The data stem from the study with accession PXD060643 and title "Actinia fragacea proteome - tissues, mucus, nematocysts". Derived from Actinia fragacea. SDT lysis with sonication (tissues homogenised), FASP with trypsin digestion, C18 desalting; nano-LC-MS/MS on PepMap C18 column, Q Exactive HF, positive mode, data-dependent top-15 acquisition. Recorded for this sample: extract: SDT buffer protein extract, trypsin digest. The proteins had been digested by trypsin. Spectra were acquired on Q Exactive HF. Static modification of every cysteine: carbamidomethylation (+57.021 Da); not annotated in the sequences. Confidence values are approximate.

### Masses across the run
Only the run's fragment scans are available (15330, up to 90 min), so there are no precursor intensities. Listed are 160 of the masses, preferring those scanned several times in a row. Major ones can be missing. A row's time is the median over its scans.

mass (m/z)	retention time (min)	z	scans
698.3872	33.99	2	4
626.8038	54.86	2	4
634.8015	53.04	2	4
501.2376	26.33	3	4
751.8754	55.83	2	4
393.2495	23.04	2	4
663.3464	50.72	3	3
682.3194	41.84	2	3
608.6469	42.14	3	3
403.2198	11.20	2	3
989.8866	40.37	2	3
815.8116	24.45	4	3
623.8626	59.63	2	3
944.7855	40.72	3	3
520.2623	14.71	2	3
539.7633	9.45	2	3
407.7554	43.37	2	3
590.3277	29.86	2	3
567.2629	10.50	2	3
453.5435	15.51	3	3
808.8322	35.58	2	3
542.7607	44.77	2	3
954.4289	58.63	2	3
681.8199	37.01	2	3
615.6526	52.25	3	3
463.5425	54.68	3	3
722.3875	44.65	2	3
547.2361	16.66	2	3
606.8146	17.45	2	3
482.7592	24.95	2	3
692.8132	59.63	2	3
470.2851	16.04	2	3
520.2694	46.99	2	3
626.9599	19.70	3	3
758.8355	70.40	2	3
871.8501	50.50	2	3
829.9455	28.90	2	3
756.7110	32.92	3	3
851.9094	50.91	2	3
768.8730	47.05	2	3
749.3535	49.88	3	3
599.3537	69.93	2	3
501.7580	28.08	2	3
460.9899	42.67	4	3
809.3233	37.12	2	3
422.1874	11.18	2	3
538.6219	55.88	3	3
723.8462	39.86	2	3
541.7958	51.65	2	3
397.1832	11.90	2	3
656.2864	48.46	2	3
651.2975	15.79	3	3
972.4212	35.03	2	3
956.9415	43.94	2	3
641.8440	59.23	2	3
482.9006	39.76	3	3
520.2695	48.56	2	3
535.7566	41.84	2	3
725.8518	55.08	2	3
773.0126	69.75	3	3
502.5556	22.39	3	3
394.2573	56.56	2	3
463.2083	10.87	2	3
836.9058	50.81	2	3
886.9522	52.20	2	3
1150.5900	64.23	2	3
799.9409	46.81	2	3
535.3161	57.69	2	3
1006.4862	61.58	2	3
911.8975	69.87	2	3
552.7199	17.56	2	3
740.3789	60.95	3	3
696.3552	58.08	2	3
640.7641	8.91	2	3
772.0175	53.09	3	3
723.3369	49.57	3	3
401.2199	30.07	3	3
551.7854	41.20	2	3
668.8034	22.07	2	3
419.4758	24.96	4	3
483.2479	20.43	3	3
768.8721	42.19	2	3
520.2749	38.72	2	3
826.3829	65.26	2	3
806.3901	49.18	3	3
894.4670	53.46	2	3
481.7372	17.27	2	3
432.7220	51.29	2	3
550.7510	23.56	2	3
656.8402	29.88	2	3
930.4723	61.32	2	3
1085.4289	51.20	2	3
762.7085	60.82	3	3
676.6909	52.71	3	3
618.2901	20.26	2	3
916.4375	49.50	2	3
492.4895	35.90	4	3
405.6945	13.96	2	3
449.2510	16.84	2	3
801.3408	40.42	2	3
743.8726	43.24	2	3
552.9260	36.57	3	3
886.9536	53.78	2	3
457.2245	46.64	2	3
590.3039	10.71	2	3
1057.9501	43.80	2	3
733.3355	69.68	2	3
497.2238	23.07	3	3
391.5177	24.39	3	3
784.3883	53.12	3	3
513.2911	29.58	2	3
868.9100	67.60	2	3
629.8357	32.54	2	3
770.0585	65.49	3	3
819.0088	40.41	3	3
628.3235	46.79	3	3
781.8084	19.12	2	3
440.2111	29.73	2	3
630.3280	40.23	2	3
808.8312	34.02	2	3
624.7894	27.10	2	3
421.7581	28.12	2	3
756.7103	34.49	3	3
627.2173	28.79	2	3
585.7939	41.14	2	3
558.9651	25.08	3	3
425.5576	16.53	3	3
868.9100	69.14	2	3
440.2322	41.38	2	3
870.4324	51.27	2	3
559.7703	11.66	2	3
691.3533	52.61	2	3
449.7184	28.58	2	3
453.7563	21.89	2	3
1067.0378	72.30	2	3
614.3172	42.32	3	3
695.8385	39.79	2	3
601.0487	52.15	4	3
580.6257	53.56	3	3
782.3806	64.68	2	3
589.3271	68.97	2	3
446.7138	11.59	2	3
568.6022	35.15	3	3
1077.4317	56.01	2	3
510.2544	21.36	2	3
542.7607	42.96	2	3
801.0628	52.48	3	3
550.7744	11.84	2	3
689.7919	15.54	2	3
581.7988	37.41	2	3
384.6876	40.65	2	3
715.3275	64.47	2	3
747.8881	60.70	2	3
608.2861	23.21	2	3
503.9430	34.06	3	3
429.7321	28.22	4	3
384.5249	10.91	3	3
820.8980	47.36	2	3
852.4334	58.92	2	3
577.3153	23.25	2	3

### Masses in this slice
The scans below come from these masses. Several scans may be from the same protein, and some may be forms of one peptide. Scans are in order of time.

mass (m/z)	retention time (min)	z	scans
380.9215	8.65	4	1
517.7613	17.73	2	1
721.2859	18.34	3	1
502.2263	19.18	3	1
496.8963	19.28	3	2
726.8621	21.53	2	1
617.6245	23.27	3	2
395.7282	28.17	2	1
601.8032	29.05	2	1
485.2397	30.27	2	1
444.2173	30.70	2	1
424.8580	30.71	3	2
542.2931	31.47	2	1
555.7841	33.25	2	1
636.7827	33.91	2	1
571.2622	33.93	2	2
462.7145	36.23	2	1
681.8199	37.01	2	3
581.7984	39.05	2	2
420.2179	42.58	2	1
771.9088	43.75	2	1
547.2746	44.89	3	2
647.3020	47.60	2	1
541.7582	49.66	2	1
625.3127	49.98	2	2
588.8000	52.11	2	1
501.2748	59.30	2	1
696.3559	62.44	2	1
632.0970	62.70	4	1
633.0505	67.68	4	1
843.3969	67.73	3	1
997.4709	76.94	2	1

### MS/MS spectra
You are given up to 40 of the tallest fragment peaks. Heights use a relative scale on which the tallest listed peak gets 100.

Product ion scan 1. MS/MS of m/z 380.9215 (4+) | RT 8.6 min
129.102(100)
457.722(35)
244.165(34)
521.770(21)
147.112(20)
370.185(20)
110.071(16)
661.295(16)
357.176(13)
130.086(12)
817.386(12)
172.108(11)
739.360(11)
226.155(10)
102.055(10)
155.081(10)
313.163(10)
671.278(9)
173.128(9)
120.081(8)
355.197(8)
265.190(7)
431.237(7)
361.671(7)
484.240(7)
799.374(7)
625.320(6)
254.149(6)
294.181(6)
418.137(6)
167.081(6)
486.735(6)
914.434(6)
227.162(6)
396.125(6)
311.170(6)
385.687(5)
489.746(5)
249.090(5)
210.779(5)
Peak identities:
147.11 → y1 +K
294.18 → y2 +F
431.24 → y3 +H
625.32 → y5 +GH
313.16 → y5++
739.36 → y6 +N
370.19 → y6++
249.09 → b2 +M[Oxidation]T
396.13 → b3 +M[Oxidation]
129.10 → y1-H2O
130.09 → y1-NH3
361.67 → y6-NH3++
489.75 → y9-H2O++
102.06 → E immonium
110.07 → H immonium
120.08 → F immonium
Proposed peptide: M[Oxidation]TM[Oxidation]EGTVNGHHFK
Conf.: confident
Protein: GFP-like non-fluorescent chromoprotein FP595 (LOC116287602, A0A6P8H3W9, Actinia tenebrosa)

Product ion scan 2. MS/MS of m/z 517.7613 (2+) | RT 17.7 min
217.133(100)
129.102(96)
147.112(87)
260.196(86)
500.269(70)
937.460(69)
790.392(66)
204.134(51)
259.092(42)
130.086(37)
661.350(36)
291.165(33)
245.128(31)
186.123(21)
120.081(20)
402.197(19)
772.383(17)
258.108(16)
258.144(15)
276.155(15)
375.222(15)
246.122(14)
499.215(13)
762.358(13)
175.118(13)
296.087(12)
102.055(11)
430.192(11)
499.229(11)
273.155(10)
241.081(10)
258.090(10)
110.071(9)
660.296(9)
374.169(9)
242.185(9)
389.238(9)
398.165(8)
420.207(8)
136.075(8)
Peak identities:
147.11 → y1 +K
276.16 → y2 +E
375.22 → y3 +V
661.35 → y6 +GTQ
790.39 → y7 +E
937.46 → y8 +F
245.13 → b2 +PF
374.17 → b3 +E
660.30 → b6 +GTQ
129.10 → y1-H2O
130.09 → y1-NH3
258.14 → y2-H2O
772.38 → y7-H2O
217.13 → a2
102.06 → E immonium
120.08 → F immonium
Proposed peptide: PFEGTQVEK
Conf.: confident
Protein: a variant or close relative of GFP-like non-fluorescent chromoprotein FP595 (LOC116287602, A0A6P8H3W9, Actinia tenebrosa)

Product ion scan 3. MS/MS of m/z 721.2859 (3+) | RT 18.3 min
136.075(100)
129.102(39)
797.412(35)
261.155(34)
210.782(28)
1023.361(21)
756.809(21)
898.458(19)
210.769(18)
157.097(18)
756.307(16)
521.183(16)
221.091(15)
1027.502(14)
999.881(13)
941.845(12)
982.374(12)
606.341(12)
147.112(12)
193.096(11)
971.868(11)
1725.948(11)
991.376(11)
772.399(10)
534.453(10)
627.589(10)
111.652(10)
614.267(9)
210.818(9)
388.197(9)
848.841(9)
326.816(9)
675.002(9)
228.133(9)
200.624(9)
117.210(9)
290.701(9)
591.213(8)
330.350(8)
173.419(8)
Peak identities: no assignments
Proposed peptide: unassigned

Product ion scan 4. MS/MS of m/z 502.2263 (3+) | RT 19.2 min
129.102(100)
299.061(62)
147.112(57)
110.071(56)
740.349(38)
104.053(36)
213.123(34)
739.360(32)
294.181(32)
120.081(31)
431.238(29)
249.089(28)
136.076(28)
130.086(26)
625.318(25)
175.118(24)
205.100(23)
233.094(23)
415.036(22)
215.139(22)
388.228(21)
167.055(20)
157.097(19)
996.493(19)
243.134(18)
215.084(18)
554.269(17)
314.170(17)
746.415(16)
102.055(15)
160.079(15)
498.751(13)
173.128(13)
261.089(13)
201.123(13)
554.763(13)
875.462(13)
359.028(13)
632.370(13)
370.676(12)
Compared with scan 1, the neutral mass is about 16.00 Da lighter. The peaks in common include that scan's y1, y2, y3, y5 and y6. Shifted by that mass: that scan's b2 to 233.09.
Peak identities:
147.11 → y1 +K
294.18 → y2 +F
431.24 → y3 +H
625.32 → y5 +GH
739.36 → y6 +N
996.49 → y9 +GTV
498.75 → y9++
233.09 → b2 +MT
129.10 → y1-H2O
130.09 → y1-NH3
554.27 → y10-H2O++
554.76 → y10-NH3++
215.08 → b2-H2O
205.10 → a2
173.13 → int(TV-CO)
201.12 → int(TV)
249.09 → int(TM[Oxidation])
102.06 → E immonium
104.05 → M immonium
110.07 → H immonium
120.08 → F immonium
Proposed peptide: MTM[Oxidation]EGTVNGHHFK
Conf.: leaning
Other candidates: M[Oxidation]TMEGTVNGHHFK [doubtful]
Localization is not certain.
Protein: GFP-like non-fluorescent chromoprotein FP595 (LOC116287602, A0A6P8H3W9, Actinia tenebrosa)

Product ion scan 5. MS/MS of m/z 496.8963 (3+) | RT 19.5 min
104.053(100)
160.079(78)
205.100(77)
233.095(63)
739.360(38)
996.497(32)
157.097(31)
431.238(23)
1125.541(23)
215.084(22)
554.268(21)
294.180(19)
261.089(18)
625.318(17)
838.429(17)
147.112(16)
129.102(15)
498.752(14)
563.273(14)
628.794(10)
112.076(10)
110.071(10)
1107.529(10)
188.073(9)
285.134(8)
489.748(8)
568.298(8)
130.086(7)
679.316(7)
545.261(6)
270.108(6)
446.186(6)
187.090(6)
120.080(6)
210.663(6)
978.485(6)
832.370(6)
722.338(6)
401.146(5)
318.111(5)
Compared with scan 1, the neutral mass is about 31.99 Da lighter. The peaks in common include that scan's y1, y2, y3, y5 and y6.
Peak identities:
147.11 → y1 +K
294.18 → y2 +F
431.24 → y3 +H
568.30 → y4 +H
625.32 → y5 +G
739.36 → y6 +N
838.43 → y7 +V
996.50 → y9 +GT
498.75 → y9++
1125.54 → y10 +E
563.27 → y10++
628.79 → y11++ +M
679.32 → y12++ +T
233.10 → b2 +MT
129.10 → y1-H2O
130.09 → y1-NH3
722.34 → y6-NH3
978.49 → y9-H2O
489.75 → y9-H2O++
1107.53 → y10-H2O
554.27 → y10-H2O++
215.08 → b2-H2O
205.10 → a2
261.09 → int(ME)
285.13 → int(HF)
318.11 → int(MEG)
446.19 → int(NGHH)
104.05 → M immonium
110.07 → H immonium
120.08 → F immonium
Proposed peptide: MTMEGTVNGHHFK
Conf.: confident
Protein: GFP-like non-fluorescent chromoprotein FP595 (LOC116287602, A0A6P8H3W9, Actinia tenebrosa)

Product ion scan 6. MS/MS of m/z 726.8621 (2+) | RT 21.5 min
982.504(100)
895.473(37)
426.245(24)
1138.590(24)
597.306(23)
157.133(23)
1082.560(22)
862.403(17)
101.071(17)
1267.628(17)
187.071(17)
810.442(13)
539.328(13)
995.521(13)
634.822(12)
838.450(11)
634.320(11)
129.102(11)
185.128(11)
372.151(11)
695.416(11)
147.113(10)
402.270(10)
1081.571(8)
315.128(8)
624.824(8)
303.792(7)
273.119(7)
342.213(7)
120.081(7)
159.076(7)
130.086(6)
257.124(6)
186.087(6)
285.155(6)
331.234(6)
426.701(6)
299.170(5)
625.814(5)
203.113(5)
Peak identities:
426.25 → y4
597.31 → y6 +GN
838.45 → y8 +IQ
895.47 → y9 +G
982.50 → y10 +S
1081.57 → y11 +V
1138.59 → y12 +G
187.07 → b2 +GE
315.13 → b3 +Q
372.15 → b4 +G
624.82 → y13-H2O++
159.08 → a2
186.09 → int(QG)
285.16 → int(QGV)
299.17 → int(GIQ)
101.07 → Q immonium
Proposed peptide: GEQGVSGIQGNPGPR
Conf.: confident
Protein: Collagen alpha-1(I) chain-like (LOC116308160, A0A6P8J357, Actinia tenebrosa)

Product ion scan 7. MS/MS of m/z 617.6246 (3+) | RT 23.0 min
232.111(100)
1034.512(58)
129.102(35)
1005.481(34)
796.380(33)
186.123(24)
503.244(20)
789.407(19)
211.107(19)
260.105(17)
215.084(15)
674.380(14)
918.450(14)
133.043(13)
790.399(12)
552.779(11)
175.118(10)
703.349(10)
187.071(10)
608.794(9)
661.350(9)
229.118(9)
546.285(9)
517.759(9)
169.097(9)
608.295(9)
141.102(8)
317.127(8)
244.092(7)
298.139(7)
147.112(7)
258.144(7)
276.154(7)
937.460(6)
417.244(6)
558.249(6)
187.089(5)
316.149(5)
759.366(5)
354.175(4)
Relative to scan 2, this peptide measures about 816.34 Da heavier. The peaks in common include that scan's y1, y2, y6 and y8.
Peak identities:
147.11 → y1 +K
276.15 → y2 +E
661.35 → y6
937.46 → y8 +FE
1034.51 → y9 +P
517.76 → y9++
703.35 → y13++
796.38 → y15++ +GE
260.11 → b2 +CV
317.13 → b3 +G
129.10 → y1-H2O
258.14 → y2-H2O
133.04 → a1
232.11 → a2
186.12 → int(GK)
187.07 → int(GE)
211.11 → int(VE-H2O)
229.12 → int(VE)
244.09 → int(GEG)
Proposed peptide: CVGEGEGKPFEGTQVEK
Conf.: confident
Protein: a variant or close relative of GFP-like non-fluorescent chromoprotein FP595 (LOC116287602, A0A6P8H3W9, Actinia tenebrosa)

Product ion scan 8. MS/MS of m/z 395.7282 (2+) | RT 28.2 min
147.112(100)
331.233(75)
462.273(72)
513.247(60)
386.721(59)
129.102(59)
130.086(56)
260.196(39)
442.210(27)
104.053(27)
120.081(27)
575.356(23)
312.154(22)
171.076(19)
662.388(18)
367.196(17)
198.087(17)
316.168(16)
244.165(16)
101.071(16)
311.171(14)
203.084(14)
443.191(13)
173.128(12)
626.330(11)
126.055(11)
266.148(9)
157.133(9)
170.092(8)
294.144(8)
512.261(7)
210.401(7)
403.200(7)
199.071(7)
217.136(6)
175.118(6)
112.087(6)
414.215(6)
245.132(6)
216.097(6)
Peak identities:
147.11 → y1 +K
260.20 → y2 +L
331.23 → y3 +A
462.27 → y4 +M
575.36 → y5 +L
662.39 → y6 +S
216.10 → b2 +QS
129.10 → y1-H2O
130.09 → y1-NH3
198.09 → b2-H2O
199.07 → b2-NH3
311.17 → b3-H2O
312.15 → b3-NH3
442.21 → b4-H2O
443.19 → b4-NH3
513.25 → b5-H2O
626.33 → b6-H2O
101.07 → a1
386.72 → prec-H2O++
203.08 → int(MA)
217.14 → int(LM-CO)
245.13 → int(LM)
316.17 → int(LMA)
403.20 → int(SLMA)
104.05 → M immonium
Proposed peptide: QSLMALK
Conf.: confident
Protein: GFP-like non-fluorescent chromoprotein FP595 (LOC116287602, A0A6P8H3W9, Actinia tenebrosa)

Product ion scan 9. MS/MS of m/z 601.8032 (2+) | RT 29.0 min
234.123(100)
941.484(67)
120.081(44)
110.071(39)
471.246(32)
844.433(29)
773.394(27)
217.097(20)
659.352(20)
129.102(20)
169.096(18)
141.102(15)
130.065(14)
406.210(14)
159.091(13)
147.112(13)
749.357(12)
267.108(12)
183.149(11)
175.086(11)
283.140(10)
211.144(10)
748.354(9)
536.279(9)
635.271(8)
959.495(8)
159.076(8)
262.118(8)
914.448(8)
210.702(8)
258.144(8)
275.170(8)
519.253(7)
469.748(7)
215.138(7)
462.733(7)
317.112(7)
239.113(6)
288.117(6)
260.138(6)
Peak identities:
147.11 → y1 +K
275.17 → y2 +Q
406.21 → y3 +M
659.35 → y6 +GPV
773.39 → y7 +N
844.43 → y8 +A
941.48 → y9 +P
471.25 → y9++
262.12 → b2 +NF
129.10 → y1-H2O
258.14 → y2-NH3
462.73 → y9-NH3++
234.12 → a2
141.10 → int(PA-CO)
169.10 → int(PA)
283.14 → int(PAN)
536.28 → int(PANGPV)
120.08 → F immonium
Proposed peptide: NFPANGPVMQK
Conf.: confident
Protein: a variant or close relative of GFP-like non-fluorescent chromoprotein FP595 (LOC116287602, A0A6P8H3W9, Actinia tenebrosa)

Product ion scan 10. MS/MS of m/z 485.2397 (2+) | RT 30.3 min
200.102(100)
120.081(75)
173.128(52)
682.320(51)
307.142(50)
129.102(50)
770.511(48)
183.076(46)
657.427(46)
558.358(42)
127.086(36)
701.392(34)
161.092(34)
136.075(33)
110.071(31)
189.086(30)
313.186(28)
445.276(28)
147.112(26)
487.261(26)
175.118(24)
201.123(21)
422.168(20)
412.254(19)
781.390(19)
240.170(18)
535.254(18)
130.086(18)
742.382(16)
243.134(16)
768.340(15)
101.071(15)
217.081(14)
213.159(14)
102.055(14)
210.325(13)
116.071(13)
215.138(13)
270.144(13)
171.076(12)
Peak identities:
147.11 → y1 +K
307.14 → y2 +C
422.17 → y3 +D
535.25 → y4 +L
682.32 → y5 +F
781.39 → y6 +V
189.09 → b2 +TS
129.10 → y1-H2O
130.09 → y1-NH3
171.08 → b2-H2O
270.14 → b3-H2O
161.09 → a2
120.08 → F immonium
Proposed peptide: TSVFLDCK
Conf.: confident
Protein: Elongin-B (LOC116287316, A0A6P8H322, Actinia tenebrosa)
Probable second peptide in the scan: AQIVIAQVK, charge 2, m/z 485.31; its peaks: b2 200.10, b3 313.19, b4 412.25, y4 445.28, y5 558.36, y6 657.43, y7 770.51

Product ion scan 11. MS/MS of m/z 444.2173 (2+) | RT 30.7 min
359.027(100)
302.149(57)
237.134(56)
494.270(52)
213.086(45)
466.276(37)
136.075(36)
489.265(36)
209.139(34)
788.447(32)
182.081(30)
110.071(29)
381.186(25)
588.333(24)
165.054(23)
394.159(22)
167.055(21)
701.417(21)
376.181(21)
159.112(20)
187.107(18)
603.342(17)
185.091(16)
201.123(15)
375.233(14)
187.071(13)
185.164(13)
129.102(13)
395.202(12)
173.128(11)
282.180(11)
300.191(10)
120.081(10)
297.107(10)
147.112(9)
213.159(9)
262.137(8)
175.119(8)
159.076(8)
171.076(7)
Peak identities:
182.08 → y1 +Y
297.11 → y2 +D
394.16 → y3 +P
237.13 → b2 +HV
381.19 → b4 +SG
494.27 → b5 +I
209.14 → a2
466.28 → a5
110.07 → H immonium
136.08 → Y immonium
Proposed peptide: HVSGIPDY
Conf.: confident
Protein: GFP-like non-fluorescent chromoprotein FP595 (LOC116287602, A0A6P8H3W9, Actinia tenebrosa)

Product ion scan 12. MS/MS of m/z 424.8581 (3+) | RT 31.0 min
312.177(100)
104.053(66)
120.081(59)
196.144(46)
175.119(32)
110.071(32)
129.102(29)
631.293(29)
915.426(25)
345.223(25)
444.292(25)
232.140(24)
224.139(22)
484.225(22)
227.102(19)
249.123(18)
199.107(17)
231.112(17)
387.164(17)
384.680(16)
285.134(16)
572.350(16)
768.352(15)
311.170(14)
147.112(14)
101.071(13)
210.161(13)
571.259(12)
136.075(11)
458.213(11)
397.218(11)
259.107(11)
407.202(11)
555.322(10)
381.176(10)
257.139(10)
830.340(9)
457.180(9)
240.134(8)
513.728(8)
Peak identities:
175.12 → y1 +R
312.18 → y2 +H
484.23 → y4 +GD
631.29 → y5 +F
768.35 → y6 +H
384.68 → y6++
915.43 → y7 +F
458.21 → y7++
571.26 → y9++ +PE
381.18 → y9+++
513.73 → y8-H2O++
199.11 → int(PE-CO)
227.10 → int(PE)
257.14 → int(FH-CO)
285.13 → int(FH)
457.18 → int(HFGD)
104.05 → M immonium
110.07 → H immonium
120.08 → F immonium
Proposed peptide: MPEFHFGDHR
Conf.: confident
Protein: GFP-like non-fluorescent chromoprotein FP595 (LOC116287602, A0A6P8H3W9, Actinia tenebrosa)

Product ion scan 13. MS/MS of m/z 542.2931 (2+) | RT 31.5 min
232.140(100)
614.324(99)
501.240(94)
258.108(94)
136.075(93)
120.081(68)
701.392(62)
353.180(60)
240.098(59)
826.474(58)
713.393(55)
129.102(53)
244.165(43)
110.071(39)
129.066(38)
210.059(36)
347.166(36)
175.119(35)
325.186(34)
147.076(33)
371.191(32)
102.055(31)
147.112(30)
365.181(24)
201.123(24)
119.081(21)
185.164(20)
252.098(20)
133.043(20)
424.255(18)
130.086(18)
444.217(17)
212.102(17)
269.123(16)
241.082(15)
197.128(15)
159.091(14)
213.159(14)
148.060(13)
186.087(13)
Peak identities:
175.12 → y1 +R
232.14 → y2 +G
347.17 → y3 +N[Deamidated]
444.22 → y4 +P
501.24 → y5 +G
614.32 → y6 +I
713.39 → y7 +V
826.47 → y8 +I
258.11 → b2 +EQ
371.19 → b3 +I
240.10 → b2-H2O
241.08 → b2-NH3
353.18 → b3-H2O
102.06 → a1
185.16 → int(IV-CO)
213.16 → int(IV)
Proposed peptide: EQIVIGPN[Deamidated]GR
Conf.: confident
Protein: Collagen alpha-1(I) chain-like (LOC116308160, A0A6P8J357, Actinia tenebrosa)

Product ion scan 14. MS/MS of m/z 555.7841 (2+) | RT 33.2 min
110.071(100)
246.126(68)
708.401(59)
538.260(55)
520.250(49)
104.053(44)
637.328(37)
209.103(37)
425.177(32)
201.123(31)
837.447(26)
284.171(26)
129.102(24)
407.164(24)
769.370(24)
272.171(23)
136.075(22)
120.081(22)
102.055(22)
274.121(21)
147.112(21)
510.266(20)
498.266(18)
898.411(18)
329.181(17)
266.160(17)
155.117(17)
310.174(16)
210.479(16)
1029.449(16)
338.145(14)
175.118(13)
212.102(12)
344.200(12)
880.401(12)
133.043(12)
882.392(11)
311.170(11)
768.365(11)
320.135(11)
Peak identities:
175.12 → y1 +R
272.17 → y2 +P
498.27 → y4 +PE
708.40 → y6 +PL
837.45 → y7 +E
274.12 → b2 +CI
133.04 → a1
246.13 → a2
102.06 → E immonium
Proposed peptide: CIEPLPEPR
Conf.: leaning
Protein: Collagen alpha-1(I) chain-like (LOC116308160, A0A6P8J357, Actinia tenebrosa), if the peptide is right

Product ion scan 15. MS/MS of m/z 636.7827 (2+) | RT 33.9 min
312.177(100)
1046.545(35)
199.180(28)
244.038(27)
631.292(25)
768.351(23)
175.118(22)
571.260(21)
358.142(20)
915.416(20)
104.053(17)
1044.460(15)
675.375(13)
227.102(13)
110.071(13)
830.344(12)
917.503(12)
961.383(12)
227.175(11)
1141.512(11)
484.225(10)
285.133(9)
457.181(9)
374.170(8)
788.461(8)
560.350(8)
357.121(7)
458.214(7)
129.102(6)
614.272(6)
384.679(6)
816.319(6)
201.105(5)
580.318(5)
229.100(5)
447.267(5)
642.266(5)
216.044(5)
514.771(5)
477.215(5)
The same neutral mass as scan 12, at another charge, but 3 min later. The peaks in common include scan 12's y2, y4, y5, y6, y6++, y7, y7++ and y9++.
Peak identities:
175.12 → y1 +R
312.18 → y2 +H
484.23 → y4 +GD
631.29 → y5 +F
768.35 → y6 +H
384.68 → y6++
915.42 → y7 +F
458.21 → y7++
1044.46 → y8 +E
1141.51 → y9 +P
571.26 → y9++
229.10 → b2 +MP
358.14 → b3 +E
642.27 → b5 +FH
961.38 → b8 +FGD
201.11 → a2
614.27 → a5
227.10 → int(PE)
285.13 → int(FH)
374.17 → int(PEF)
457.18 → int(HFGD)
104.05 → M immonium
110.07 → H immonium
Proposed peptide: MPEFHFGDHR
Conf.: confident
Protein: GFP-like non-fluorescent chromoprotein FP595 (LOC116287602, A0A6P8H3W9, Actinia tenebrosa)

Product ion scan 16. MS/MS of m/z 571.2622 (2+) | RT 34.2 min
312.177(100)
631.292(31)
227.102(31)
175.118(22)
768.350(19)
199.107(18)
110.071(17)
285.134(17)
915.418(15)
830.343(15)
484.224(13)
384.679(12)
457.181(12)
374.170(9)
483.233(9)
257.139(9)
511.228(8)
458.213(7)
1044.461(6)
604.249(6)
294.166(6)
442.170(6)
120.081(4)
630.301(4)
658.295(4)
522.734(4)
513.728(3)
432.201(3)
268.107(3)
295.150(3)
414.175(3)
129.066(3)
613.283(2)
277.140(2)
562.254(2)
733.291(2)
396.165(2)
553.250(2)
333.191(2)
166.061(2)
Compared with scan 15, the neutral mass is about 131.04 Da lighter. Shared peaks include scan 15's y2, y4, y5, y6, y6++, y7, y7++ and y8. Shifted by that mass: scan 15's b3 to 227.10 (b2 here), b5 to 511.23 (b4 here), b8 to 830.34 (b7 here).
Peak identities:
175.12 → y1 +R
312.18 → y2 +H
484.22 → y4 +GD
631.29 → y5 +F
768.35 → y6 +H
384.68 → y6++
915.42 → y7 +F
458.21 → y7++
1044.46 → y8 +E
522.73 → y8++
227.10 → b2 +PE
374.17 → b3 +F
511.23 → b4 +H
658.30 → b5 +F
830.34 → b7 +GD
294.17 → y2-H2O
295.15 → y2-NH3
613.28 → y5-H2O
513.73 → y8-H2O++
199.11 → a2
483.23 → a4
630.30 → a5
562.25 → prec-H2O++
257.14 → int(FH-CO)
285.13 → int(FH)
396.17 → int(EFH-H2O)
414.18 → int(EFH)
432.20 → int(FHF)
457.18 → int(HFGD)
110.07 → H immonium
120.08 → F immonium
Proposed peptide: PEFHFGDHR
Conf.: confident
Protein: GFP-like non-fluorescent chromoprotein FP595 (LOC116287602, A0A6P8H3W9, Actinia tenebrosa)

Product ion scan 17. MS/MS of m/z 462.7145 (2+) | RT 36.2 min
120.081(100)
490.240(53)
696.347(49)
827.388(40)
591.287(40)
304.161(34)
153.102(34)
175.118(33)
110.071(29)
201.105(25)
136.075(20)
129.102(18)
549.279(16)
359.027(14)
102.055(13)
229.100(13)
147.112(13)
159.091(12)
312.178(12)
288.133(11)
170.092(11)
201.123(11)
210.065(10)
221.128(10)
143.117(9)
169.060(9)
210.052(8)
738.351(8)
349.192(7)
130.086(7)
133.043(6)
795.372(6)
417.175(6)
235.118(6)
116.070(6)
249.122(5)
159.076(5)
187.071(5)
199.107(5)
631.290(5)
Peak identities:
175.12 → y1 +R
304.16 → y2 +E
490.24 → y3 +W
591.29 → y4 +T
738.35 → y5 +F
795.37 → y6 +G
187.07 → b2 +EG
169.06 → b2-H2O
417.18 → b4-H2O
102.06 → a1
159.08 → a2
221.13 → int(FT-CO)
249.12 → int(FT)
288.13 → int(TW)
120.08 → F immonium
159.09 → W immonium
Proposed peptide: EGFTWER
Conf.: confident
Protein: GFP-like non-fluorescent chromoprotein FP595 (LOC116287602, A0A6P8H3W9, Actinia tenebrosa)

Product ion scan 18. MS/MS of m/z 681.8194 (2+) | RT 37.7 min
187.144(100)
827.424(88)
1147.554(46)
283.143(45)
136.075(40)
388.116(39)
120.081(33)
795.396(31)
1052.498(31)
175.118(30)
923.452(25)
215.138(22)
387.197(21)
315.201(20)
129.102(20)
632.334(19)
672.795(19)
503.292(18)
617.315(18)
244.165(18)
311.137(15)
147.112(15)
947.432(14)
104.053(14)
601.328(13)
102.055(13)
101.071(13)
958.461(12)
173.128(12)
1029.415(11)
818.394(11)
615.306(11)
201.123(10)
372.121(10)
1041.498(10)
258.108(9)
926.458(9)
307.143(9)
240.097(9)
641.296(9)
Peak identities:
175.12 → y1 +R
503.29 → y5
632.33 → y6 +E
795.40 → y7 +Y
923.45 → y8 +Q
1052.50 → y9 +E
311.14 → b2 +FY
615.31 → y6-NH3
283.14 → a2
101.07 → Q immonium
102.06 → E immonium
120.08 → F immonium
136.08 → Y immonium
Proposed peptide: FYEQYESAVAR
Conf.: confident
Protein: GFP-like non-fluorescent chromoprotein FP595 (LOC116287602, A0A6P8H3W9, Actinia tenebrosa)
Probable second peptide in the scan: QEM[Oxidation]MPETLPDR, charge 2, m/z 681.80; its peaks: b2 258.11, y3 387.20, y5 601.33, y7 827.42, y8 958.46

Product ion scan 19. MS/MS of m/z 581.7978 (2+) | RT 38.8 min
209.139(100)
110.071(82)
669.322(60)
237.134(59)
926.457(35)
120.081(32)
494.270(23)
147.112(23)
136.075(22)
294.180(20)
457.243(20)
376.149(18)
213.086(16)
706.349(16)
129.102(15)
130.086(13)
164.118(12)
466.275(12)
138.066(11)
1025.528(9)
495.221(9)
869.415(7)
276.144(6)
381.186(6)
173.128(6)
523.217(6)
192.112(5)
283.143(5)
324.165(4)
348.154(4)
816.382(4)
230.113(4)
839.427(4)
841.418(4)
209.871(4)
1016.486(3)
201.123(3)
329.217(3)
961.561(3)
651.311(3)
Relative to scan 11, the neutral mass is about 275.16 Da heavier. Recurring here: that scan's b2, b4 and b5. Shifted by that mass: that scan's y1 to 457.24 (y3 here), y3 to 669.32 (y5 here).
Peak identities:
147.11 → y1 +K
294.18 → y2 +F
457.24 → y3 +Y
669.32 → y5 +PD
839.43 → y7 +GI
926.46 → y8 +S
1025.53 → y9 +V
237.13 → b2 +HV
324.17 → b3 +S
381.19 → b4 +G
494.27 → b5 +I
706.35 → b7 +PD
869.42 → b8 +Y
1016.49 → b9 +F
129.10 → y1-H2O
130.09 → y1-NH3
651.31 → y5-H2O
209.14 → a2
466.28 → a5
841.42 → a8
213.09 → int(PD)
376.15 → int(PDY)
523.22 → int(PDYF)
110.07 → H immonium
120.08 → F immonium
136.08 → Y immonium
Proposed peptide: HVSGIPDYFK
Conf.: confident
Protein: GFP-like non-fluorescent chromoprotein FP595 (LOC116287602, A0A6P8H3W9, Actinia tenebrosa)

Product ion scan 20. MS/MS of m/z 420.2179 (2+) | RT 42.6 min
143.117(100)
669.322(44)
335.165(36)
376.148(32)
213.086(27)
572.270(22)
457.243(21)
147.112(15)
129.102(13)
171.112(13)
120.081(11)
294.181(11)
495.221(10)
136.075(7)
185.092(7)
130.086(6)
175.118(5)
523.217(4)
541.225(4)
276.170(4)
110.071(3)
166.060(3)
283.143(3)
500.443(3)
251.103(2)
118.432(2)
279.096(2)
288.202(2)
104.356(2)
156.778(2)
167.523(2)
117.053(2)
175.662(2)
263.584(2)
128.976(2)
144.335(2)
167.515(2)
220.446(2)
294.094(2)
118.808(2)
Compared with scan 19, the neutral mass is about 323.16 Da lighter. Shared peaks include scan 19's y1, y2, y3 and y5. Moved by the same mass: scan 19's b5 to 171.11 (b2 here).
Peak identities:
147.11 → y1 +K
294.18 → y2 +F
457.24 → y3 +Y
572.27 → y4 +D
669.32 → y5 +P
335.17 → y5++
171.11 → b2 +GI
129.10 → y1-H2O
130.09 → y1-NH3
276.17 → y2-H2O
143.12 → a2
185.09 → int(PD-CO)
213.09 → int(PD)
251.10 → int(DY-CO)
279.10 → int(DY)
376.15 → int(PDY)
523.22 → int(PDYF)
120.08 → F immonium
136.08 → Y immonium
Proposed peptide: GIPDYFK
Conf.: confident
Protein: GFP-like non-fluorescent chromoprotein FP595 (LOC116287602, A0A6P8H3W9, Actinia tenebrosa)

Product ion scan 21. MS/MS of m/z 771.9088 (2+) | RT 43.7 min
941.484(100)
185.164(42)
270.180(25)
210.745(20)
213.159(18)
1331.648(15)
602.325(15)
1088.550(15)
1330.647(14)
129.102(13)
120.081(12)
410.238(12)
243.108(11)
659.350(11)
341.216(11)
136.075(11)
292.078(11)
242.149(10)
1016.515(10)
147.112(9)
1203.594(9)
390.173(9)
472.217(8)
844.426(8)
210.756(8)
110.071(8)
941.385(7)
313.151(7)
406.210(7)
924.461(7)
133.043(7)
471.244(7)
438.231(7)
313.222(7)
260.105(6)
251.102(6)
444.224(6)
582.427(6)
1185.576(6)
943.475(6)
Compared with scan 9, this peptide measures about 340.21 Da heavier. Shared peaks include scan 9's y1, y3, y6, y8 and y9++. Moved by the same mass: that scan's b2 to 602.33 (b6 here).
Peak identities:
147.11 → y1 +K
406.21 → y3 +MQ
659.35 → y6 +GPV
844.43 → y8 +AN
471.24 → y9++ +P
1088.55 → y10 +F
1330.65 → y13 +GAN
213.16 → b2 +VI
270.18 → b3 +G
341.22 → b4 +A
602.33 → b6 +NF
941.48 → b10
129.10 → y1-H2O
438.23 → b5-NH3
185.16 → a2
313.22 → a4
242.15 → int(IGA)
243.11 → int(GAN)
260.11 → int(MQ)
390.17 → int(GANF)
120.08 → F immonium
1331.65 → y13 isotope
Proposed peptide: VIGANFPANGPVMQK
Conf.: confident
Protein: a variant or close relative of GFP-like non-fluorescent chromoprotein FP595 (LOC116287602, A0A6P8H3W9, Actinia tenebrosa)

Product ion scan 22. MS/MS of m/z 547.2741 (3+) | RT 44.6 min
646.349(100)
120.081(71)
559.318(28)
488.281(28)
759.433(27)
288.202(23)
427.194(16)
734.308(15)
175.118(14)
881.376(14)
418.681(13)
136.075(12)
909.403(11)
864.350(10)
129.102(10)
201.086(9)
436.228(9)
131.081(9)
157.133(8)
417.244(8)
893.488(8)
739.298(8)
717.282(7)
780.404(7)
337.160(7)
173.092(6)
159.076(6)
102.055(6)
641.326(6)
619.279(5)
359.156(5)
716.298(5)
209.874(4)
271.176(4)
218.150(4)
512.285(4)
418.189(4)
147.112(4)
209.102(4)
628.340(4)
Peak identities:
175.12 → y1 +R
288.20 → y2 +L
417.24 → y3 +E
488.28 → y4 +A
559.32 → y5 +A
646.35 → y6 +S
759.43 → y7 +I
734.31 → b7
881.38 → b8 +F
271.18 → y2-NH3
628.34 → y6-H2O
716.30 → b7-H2O
717.28 → b7-NH3
864.35 → b8-NH3
131.08 → int(SA-CO)
159.08 → int(SA)
173.09 → int(AE-CO)
201.09 → int(AE)
359.16 → int(DKD)
102.06 → E immonium
120.08 → F immonium
Proposed peptide: FDKDGNGFISAAELR
Conf.: confident
Protein: Calmodulin-like protein 12 (LOC116309061, A0A6P8J6M5, Actinia tenebrosa)

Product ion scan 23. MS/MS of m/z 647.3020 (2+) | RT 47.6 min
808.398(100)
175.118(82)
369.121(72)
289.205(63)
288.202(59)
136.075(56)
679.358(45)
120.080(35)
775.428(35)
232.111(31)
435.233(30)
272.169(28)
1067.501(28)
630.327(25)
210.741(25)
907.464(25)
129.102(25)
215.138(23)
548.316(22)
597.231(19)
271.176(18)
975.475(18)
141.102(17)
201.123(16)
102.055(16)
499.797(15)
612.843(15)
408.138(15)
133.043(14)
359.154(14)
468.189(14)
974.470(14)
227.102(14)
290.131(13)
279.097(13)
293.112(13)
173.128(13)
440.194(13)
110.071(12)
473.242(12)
Peak identities:
175.12 → y1 +R
272.17 → y2 +P
435.23 → y3 +Y
548.32 → y4 +L
679.36 → y5 +M
808.40 → y6 +E
907.46 → y7 +V
1067.50 → y8 +C
227.10 → b2 +EP
369.12 → b3-H2O
468.19 → b4-H2O
597.23 → b5-H2O
102.06 → a1
473.24 → int(VEML)
133.04 → C(cam) immonium
136.08 → Y immonium
Proposed peptide: EPCVEMLYPR
Conf.: confident
Protein: GFP-like non-fluorescent chromoprotein FP595 (LOC116287602, A0A6P8H3W9, Actinia tenebrosa)

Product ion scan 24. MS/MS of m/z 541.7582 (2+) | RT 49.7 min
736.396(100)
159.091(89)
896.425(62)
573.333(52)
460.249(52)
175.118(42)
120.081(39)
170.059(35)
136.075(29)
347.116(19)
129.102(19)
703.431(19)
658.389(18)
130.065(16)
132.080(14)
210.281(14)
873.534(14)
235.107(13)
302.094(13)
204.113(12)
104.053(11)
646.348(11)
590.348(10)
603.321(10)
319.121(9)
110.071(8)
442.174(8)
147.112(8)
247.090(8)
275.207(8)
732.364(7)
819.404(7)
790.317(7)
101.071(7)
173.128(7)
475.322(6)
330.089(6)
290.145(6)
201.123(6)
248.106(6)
Peak identities:
175.12 → y1 +R
290.15 → y2 +D
460.25 → y4 +GL
573.33 → y5 +L
736.40 → y6 +Y
896.43 → y7 +C
347.12 → b2 +WC
319.12 → a2
136.08 → Y immonium
159.09 → W immonium
Proposed peptide: WCYLGLDR
Conf.: confident
Protein: Uncharacterized protein LOC116307463 (LOC116307463, A0A6P8J9S9, Actinia tenebrosa)

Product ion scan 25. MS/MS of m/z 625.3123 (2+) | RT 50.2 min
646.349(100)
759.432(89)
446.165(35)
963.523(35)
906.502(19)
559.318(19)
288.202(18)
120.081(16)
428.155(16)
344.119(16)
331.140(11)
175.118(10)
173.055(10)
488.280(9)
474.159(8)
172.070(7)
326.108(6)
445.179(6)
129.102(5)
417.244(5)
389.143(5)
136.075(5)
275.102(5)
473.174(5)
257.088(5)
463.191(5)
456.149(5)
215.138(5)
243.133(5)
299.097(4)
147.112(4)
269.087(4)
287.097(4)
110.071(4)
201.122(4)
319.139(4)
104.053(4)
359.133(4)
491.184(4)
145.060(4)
Against scan 22, this peptide measures about 390.19 Da lighter. Shared peaks include that scan's y1, y2, y3, y4, y5, y6 and y7. Moved by the same mass: scan 22's b7 to 344.12 (b4 here), b8 to 491.18 (b5 here).
Peak identities:
175.12 → y1 +R
288.20 → y2 +L
417.24 → y3 +E
488.28 → y4 +A
559.32 → y5 +A
646.35 → y6 +S
759.43 → y7 +I
906.50 → y8 +F
963.52 → y9 +G
173.06 → b2 +DG
287.10 → b3 +N
344.12 → b4 +G
491.18 → b5 +F
269.09 → b3-H2O
326.11 → b4-H2O
473.17 → b5-H2O
474.16 → b5-NH3
145.06 → a2
463.19 → a5
172.07 → int(GN)
201.12 → int(IS)
215.14 → int(EL-CO)
243.13 → int(EL)
319.14 → int(NGF)
120.08 → F immonium
Proposed peptide: DGNGFISAAELR
Conf.: confident
Protein: Calmodulin-like protein 12 (LOC116309061, A0A6P8J6M5, Actinia tenebrosa)

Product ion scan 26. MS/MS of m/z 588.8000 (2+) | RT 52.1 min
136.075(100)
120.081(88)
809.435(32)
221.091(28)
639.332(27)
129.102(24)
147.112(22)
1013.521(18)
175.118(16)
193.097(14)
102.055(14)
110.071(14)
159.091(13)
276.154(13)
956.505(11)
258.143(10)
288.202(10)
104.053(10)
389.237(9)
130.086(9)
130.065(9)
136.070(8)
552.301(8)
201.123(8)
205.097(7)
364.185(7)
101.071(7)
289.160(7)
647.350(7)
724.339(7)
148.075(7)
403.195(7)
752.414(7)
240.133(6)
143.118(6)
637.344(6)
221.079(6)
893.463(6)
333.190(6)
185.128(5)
Peak identities:
147.11 → y1 +K
276.15 → y2 +E
389.24 → y3 +I
552.30 → y4 +Y
639.33 → y5 +S
752.41 → y6 +I
809.44 → y7 +G
956.51 → y8 +F
1013.52 → y9 +G
221.09 → b2 +YG
129.10 → y1-H2O
130.09 → y1-NH3
258.14 → y2-H2O
193.10 → a2
201.12 → int(IS)
205.10 → int(GF)
364.19 → int(ISY)
102.06 → E immonium
120.08 → F immonium
136.08 → Y immonium
Proposed peptide: YGFGISYIEK
Conf.: confident
Protein: Uncharacterized protein LOC116305849 (LOC116305849, A0A6P8J0I3, Actinia tenebrosa)

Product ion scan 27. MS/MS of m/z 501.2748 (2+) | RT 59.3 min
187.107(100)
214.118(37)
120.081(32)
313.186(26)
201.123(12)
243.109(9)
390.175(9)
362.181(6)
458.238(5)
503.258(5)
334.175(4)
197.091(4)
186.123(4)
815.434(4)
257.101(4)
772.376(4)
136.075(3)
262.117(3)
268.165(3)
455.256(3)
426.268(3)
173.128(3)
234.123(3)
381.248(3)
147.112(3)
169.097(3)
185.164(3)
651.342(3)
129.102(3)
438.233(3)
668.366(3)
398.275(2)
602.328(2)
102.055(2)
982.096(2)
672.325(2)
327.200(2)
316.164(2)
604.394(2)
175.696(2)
Peak identities:
187.11 → y2 +PA
334.18 → y3 +F
214.12 → b2 +VN
313.19 → b3 +V
426.27 → b4 +I
668.37 → b7 +GAN
815.43 → b8 +F
169.10 → y2-H2O
316.16 → y3-H2O
672.33 → y7-NH3
197.09 → b2-NH3
651.34 → b7-NH3
186.12 → a2
398.28 → a4
234.12 → int(NF-CO)
243.11 → int(GAN)
262.12 → int(NF)
327.20 → int(NVI)
390.18 → int(GANF)
120.08 → F immonium
Proposed peptide: VNVIGANFPA
Conf.: confident
Protein: GFP-like non-fluorescent chromoprotein FP595 (LOC116287602, A0A6P8H3W9, Actinia tenebrosa)

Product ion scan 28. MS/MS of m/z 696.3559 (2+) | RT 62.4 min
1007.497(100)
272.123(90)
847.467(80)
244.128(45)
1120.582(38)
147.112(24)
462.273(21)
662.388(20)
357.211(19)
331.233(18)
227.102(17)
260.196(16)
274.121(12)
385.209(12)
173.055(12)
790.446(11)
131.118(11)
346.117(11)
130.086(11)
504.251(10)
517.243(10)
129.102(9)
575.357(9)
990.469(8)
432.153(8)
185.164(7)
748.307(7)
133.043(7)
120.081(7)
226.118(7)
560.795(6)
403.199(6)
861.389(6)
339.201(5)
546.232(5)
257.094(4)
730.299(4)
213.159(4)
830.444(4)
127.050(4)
Relative to scan 8, this peptide measures about 601.26 Da heavier. Recurring here: scan 8's y1, y2, y3, y4, y5 and y6.
Peak identities:
147.11 → y1 +K
260.20 → y2 +L
331.23 → y3 +A
462.27 → y4 +M
575.36 → y5 +L
662.39 → y6 +S
790.45 → y7 +Q
847.47 → y8 +G
1007.50 → y9 +C
504.25 → y9++
1120.58 → y10 +L
560.80 → y10++
173.06 → b2 +DG
272.12 → b3 +V
385.21 → b4 +L
129.10 → y1-H2O
130.09 → y1-NH3
830.44 → y8-NH3
990.47 → y9-NH3
244.13 → a3
357.21 → a4
185.16 → int(VL-CO)
213.16 → int(VL)
274.12 → int(LC)
346.12 → int(CGQ)
403.20 → int(SLMA)
133.04 → C(cam) immonium
Proposed peptide: DGVLCGQSLMALK
Conf.: confident
Protein: GFP-like non-fluorescent chromoprotein FP595 (LOC116287602, A0A6P8H3W9, Actinia tenebrosa)

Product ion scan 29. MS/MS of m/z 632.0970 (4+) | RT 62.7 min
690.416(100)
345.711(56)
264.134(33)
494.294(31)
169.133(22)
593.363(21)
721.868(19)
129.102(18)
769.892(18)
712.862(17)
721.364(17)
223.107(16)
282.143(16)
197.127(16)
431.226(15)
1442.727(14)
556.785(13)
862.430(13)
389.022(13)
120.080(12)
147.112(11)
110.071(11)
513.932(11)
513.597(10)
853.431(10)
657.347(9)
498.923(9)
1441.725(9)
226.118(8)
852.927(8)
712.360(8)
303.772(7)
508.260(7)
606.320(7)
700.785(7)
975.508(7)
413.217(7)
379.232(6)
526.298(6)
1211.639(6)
Peak identities:
147.11 → y1 +K
494.29 → y4 +FSL
593.36 → y5 +V
690.42 → y6 +P
345.71 → y6++
862.43 → b7
975.51 → b8 +I
556.79 → b9++ +H
1211.64 → b10 +V
606.32 → b10++
1441.73 → b12 +TE
721.36 → b12++
769.89 → b13++ +P
513.60 → b13+++
129.10 → y1-H2O
226.12 → b2-H2O
712.36 → b12-H2O++
852.93 → b15-H2O++
169.13 → int(PV-CO)
197.13 → int(PV)
264.13 → int(PPS-H2O)
282.14 → int(PPS)
431.23 → int(PVFS)
110.07 → H immonium
120.08 → F immonium
513.93 → b13+++ isotope
721.87 → b12++ isotope
853.43 → b15-H2O++ isotope
1442.73 → b12 isotope
Proposed peptide: DKDKVEFIHVTEPPSLPVFSLK
Conf.: fairly confident
Protein: Uncharacterized protein LOC116290039 (LOC116290039, A0A6P8H8X8, Actinia tenebrosa)

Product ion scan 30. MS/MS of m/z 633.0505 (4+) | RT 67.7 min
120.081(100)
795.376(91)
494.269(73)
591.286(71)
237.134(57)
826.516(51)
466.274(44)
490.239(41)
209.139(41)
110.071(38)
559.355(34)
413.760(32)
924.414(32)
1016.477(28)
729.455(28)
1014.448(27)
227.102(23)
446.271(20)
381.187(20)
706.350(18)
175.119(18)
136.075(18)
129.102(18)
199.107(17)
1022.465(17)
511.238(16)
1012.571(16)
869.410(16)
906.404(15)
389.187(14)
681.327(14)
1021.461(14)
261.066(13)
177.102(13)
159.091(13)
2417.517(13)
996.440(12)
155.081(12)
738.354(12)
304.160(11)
Peak identities:
175.12 → y1 +R
304.16 → y2 +E
490.24 → y3 +W
591.29 → y4 +T
738.35 → y5 +F
795.38 → y6 +G
924.41 → y7 +E
1021.46 → y8 +P
511.24 → y8++
237.13 → b2 +HV
381.19 → b4 +SG
494.27 → b5 +I
706.35 → b7 +PD
869.41 → b8 +Y
1016.48 → b9 +F
389.19 → y6-H2O++
906.40 → y7-H2O
209.14 → a2
466.27 → a5
199.11 → int(PE-CO)
227.10 → int(PE)
110.07 → H immonium
120.08 → F immonium
136.08 → Y immonium
159.09 → W immonium
1022.47 → y8 isotope
Proposed peptide: HVSGIPDYFKESFPEGFTWER picked at isotope +1
Conf.: confident
Protein: GFP-like non-fluorescent chromoprotein FP595 (LOC116287602, A0A6P8H3W9, Actinia tenebrosa)

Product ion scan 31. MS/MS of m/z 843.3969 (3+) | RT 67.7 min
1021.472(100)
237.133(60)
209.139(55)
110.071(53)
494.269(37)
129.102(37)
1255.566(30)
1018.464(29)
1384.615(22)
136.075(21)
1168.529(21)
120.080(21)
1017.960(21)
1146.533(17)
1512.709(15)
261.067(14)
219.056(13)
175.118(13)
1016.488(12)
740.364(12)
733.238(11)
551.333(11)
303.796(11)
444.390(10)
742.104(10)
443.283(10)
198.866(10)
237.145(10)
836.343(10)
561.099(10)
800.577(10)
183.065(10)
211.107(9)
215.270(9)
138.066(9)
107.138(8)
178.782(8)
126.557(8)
Against scan 19, the neutral mass is about 1365.59 Da heavier. Shared peaks include scan 19's b2, b5 and b9. Moved by the same mass: scan 19's y1 to 1512.71 (y12 here).
Peak identities:
175.12 → y1 +R
1021.47 → y8
1168.53 → y9 +F
1255.57 → y10 +S
1384.62 → y11 +E
1512.71 → y12 +K
1017.96 → y16++
1146.53 → y19++ +SGI
237.13 → b2 +HV
494.27 → b5 +SGI
1016.49 → b9
209.14 → a2
110.07 → H immonium
120.08 → F immonium
136.08 → Y immonium
1018.46 → y16++ isotope
Proposed peptide: HVSGIPDYFKESFPEGFTWER
Conf.: fairly confident
Protein: GFP-like non-fluorescent chromoprotein FP595 (LOC116287602, A0A6P8H3W9, Actinia tenebrosa)

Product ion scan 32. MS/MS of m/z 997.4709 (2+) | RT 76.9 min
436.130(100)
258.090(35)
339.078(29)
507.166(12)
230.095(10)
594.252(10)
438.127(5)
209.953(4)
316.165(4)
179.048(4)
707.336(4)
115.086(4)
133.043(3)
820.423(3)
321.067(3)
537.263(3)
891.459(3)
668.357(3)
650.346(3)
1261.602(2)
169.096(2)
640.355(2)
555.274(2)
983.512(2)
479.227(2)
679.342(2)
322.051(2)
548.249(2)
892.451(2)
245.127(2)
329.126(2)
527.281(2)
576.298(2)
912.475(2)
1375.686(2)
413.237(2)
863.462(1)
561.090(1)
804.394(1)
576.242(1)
Peak identities:
179.05 → y1 +C
339.08 → y2 +C
436.13 → y3 +P
507.17 → y4 +A
555.27 → b6
668.36 → b7 +L
912.48 → b9 +PF
983.51 → b10 +A
1261.60 → b12 +YD
321.07 → y2-H2O
537.26 → b6-H2O
650.35 → b7-H2O
527.28 → a6
169.10 → int(AP)
230.10 → int(PC-CO)
245.13 → int(PF)
258.09 → int(PC)
316.17 → int(PFA)
329.13 → int(APC)
413.24 → int(DILA)
479.23 → int(PFAY)
594.25 → int(PFAYD)
707.34 → int(PFAYDI)
133.04 → C(cam) immonium
Proposed peptide: ITEGGPLPFAYDILAPCC
Conf.: confident
Protein: GFP-like non-fluorescent chromoprotein FP595 (LOC116287602, A0A6P8H3W9, Actinia tenebrosa)

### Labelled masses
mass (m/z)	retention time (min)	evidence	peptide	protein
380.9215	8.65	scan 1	M[Oxidation]TM[Oxidation]EGTVNGHHFK	GFP-like non-fluorescent chromoprotein FP595 (A0A6P8H3W9)
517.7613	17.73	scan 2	PFEGTQVEK	a variant or close relative of GFP-like non-fluorescent chromoprotein FP595 (A0A6P8H3W9)
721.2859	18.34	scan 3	unassigned	-
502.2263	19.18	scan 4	MTM[Oxidation]EGTVNGHHFK (site uncertain)	GFP-like non-fluorescent chromoprotein FP595 (A0A6P8H3W9)
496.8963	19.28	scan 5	MTMEGTVNGHHFK	GFP-like non-fluorescent chromoprotein FP595 (A0A6P8H3W9)
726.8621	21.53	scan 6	GEQGVSGIQGNPGPR	Collagen alpha-1(I) chain-like (A0A6P8J357)
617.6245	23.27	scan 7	CVGEGEGKPFEGTQVEK	a variant or close relative of GFP-like non-fluorescent chromoprotein FP595 (A0A6P8H3W9)
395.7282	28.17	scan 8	QSLMALK	GFP-like non-fluorescent chromoprotein FP595 (A0A6P8H3W9)
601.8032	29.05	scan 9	NFPANGPVMQK	a variant or close relative of GFP-like non-fluorescent chromoprotein FP595 (A0A6P8H3W9)
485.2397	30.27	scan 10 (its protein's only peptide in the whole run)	TSVFLDCK	Elongin-B (A0A6P8H322) (rests on one peptide)
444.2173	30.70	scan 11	HVSGIPDY	GFP-like non-fluorescent chromoprotein FP595 (A0A6P8H3W9)
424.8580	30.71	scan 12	MPEFHFGDHR	GFP-like non-fluorescent chromoprotein FP595 (A0A6P8H3W9)
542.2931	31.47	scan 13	EQIVIGPN[Deamidated]GR	Collagen alpha-1(I) chain-like (A0A6P8J357)
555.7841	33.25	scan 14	CIEPLPEPR (uncertain)	Collagen alpha-1(I) chain-like (A0A6P8J357), if the peptide is right
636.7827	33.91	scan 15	MPEFHFGDHR	GFP-like non-fluorescent chromoprotein FP595 (A0A6P8H3W9)
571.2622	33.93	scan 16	PEFHFGDHR	GFP-like non-fluorescent chromoprotein FP595 (A0A6P8H3W9)
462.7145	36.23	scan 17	EGFTWER	GFP-like non-fluorescent chromoprotein FP595 (A0A6P8H3W9)
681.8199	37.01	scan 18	FYEQYESAVAR	GFP-like non-fluorescent chromoprotein FP595 (A0A6P8H3W9)
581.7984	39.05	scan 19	HVSGIPDYFK	GFP-like non-fluorescent chromoprotein FP595 (A0A6P8H3W9)
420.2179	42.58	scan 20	GIPDYFK	GFP-like non-fluorescent chromoprotein FP595 (A0A6P8H3W9)
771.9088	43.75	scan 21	VIGANFPANGPVMQK	a variant or close relative of GFP-like non-fluorescent chromoprotein FP595 (A0A6P8H3W9)
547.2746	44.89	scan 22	FDKDGNGFISAAELR	Calmodulin-like protein 12 (A0A6P8J6M5)
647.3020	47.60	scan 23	EPCVEMLYPR	GFP-like non-fluorescent chromoprotein FP595 (A0A6P8H3W9)
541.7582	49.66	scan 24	WCYLGLDR	Uncharacterized protein LOC116307463 (A0A6P8J9S9)
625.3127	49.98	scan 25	DGNGFISAAELR	Calmodulin-like protein 12 (A0A6P8J6M5)
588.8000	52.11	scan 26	YGFGISYIEK	Uncharacterized protein LOC116305849 (A0A6P8J0I3)
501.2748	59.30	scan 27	VNVIGANFPA	GFP-like non-fluorescent chromoprotein FP595 (A0A6P8H3W9)
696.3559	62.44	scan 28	DGVLCGQSLMALK	GFP-like non-fluorescent chromoprotein FP595 (A0A6P8H3W9)
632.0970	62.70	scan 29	DKDKVEFIHVTEPPSLPVFSLK	Uncharacterized protein LOC116290039 (A0A6P8H8X8)
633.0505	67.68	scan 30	HVSGIPDYFKESFPEGFTWER picked at isotope +1	GFP-like non-fluorescent chromoprotein FP595 (A0A6P8H3W9)
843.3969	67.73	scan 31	HVSGIPDYFKESFPEGFTWER	GFP-like non-fluorescent chromoprotein FP595 (A0A6P8H3W9)
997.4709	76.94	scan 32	ITEGGPLPFAYDILAPCC	GFP-like non-fluorescent chromoprotein FP595 (A0A6P8H3W9)

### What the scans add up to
- Scans 1, 2, 4, 5, 7, 8, 9, 11, 12, 15, 16, 17, 18, 19, 20, 21, 23, 27, 28, 30, 31 and 32: 18 peptides of GFP-like non-fluorescent chromoprotein FP595 (LOC116287602, A0A6P8H3W9, Actinia tenebrosa) or of its close relatives.
- Scans 6 and 13: 2 peptides of Collagen alpha-1(I) chain-like (LOC116308160, A0A6P8J357, Actinia tenebrosa). These scans cover residues 78-87 and 391-405 of its 1453 residues. Scan 14 may belong here too.
- Scans 22 and 25: 2 peptides of Calmodulin-like protein 12 (LOC116309061, A0A6P8J6M5, Actinia tenebrosa). These scans cover residues 93-107 of its 447 residues.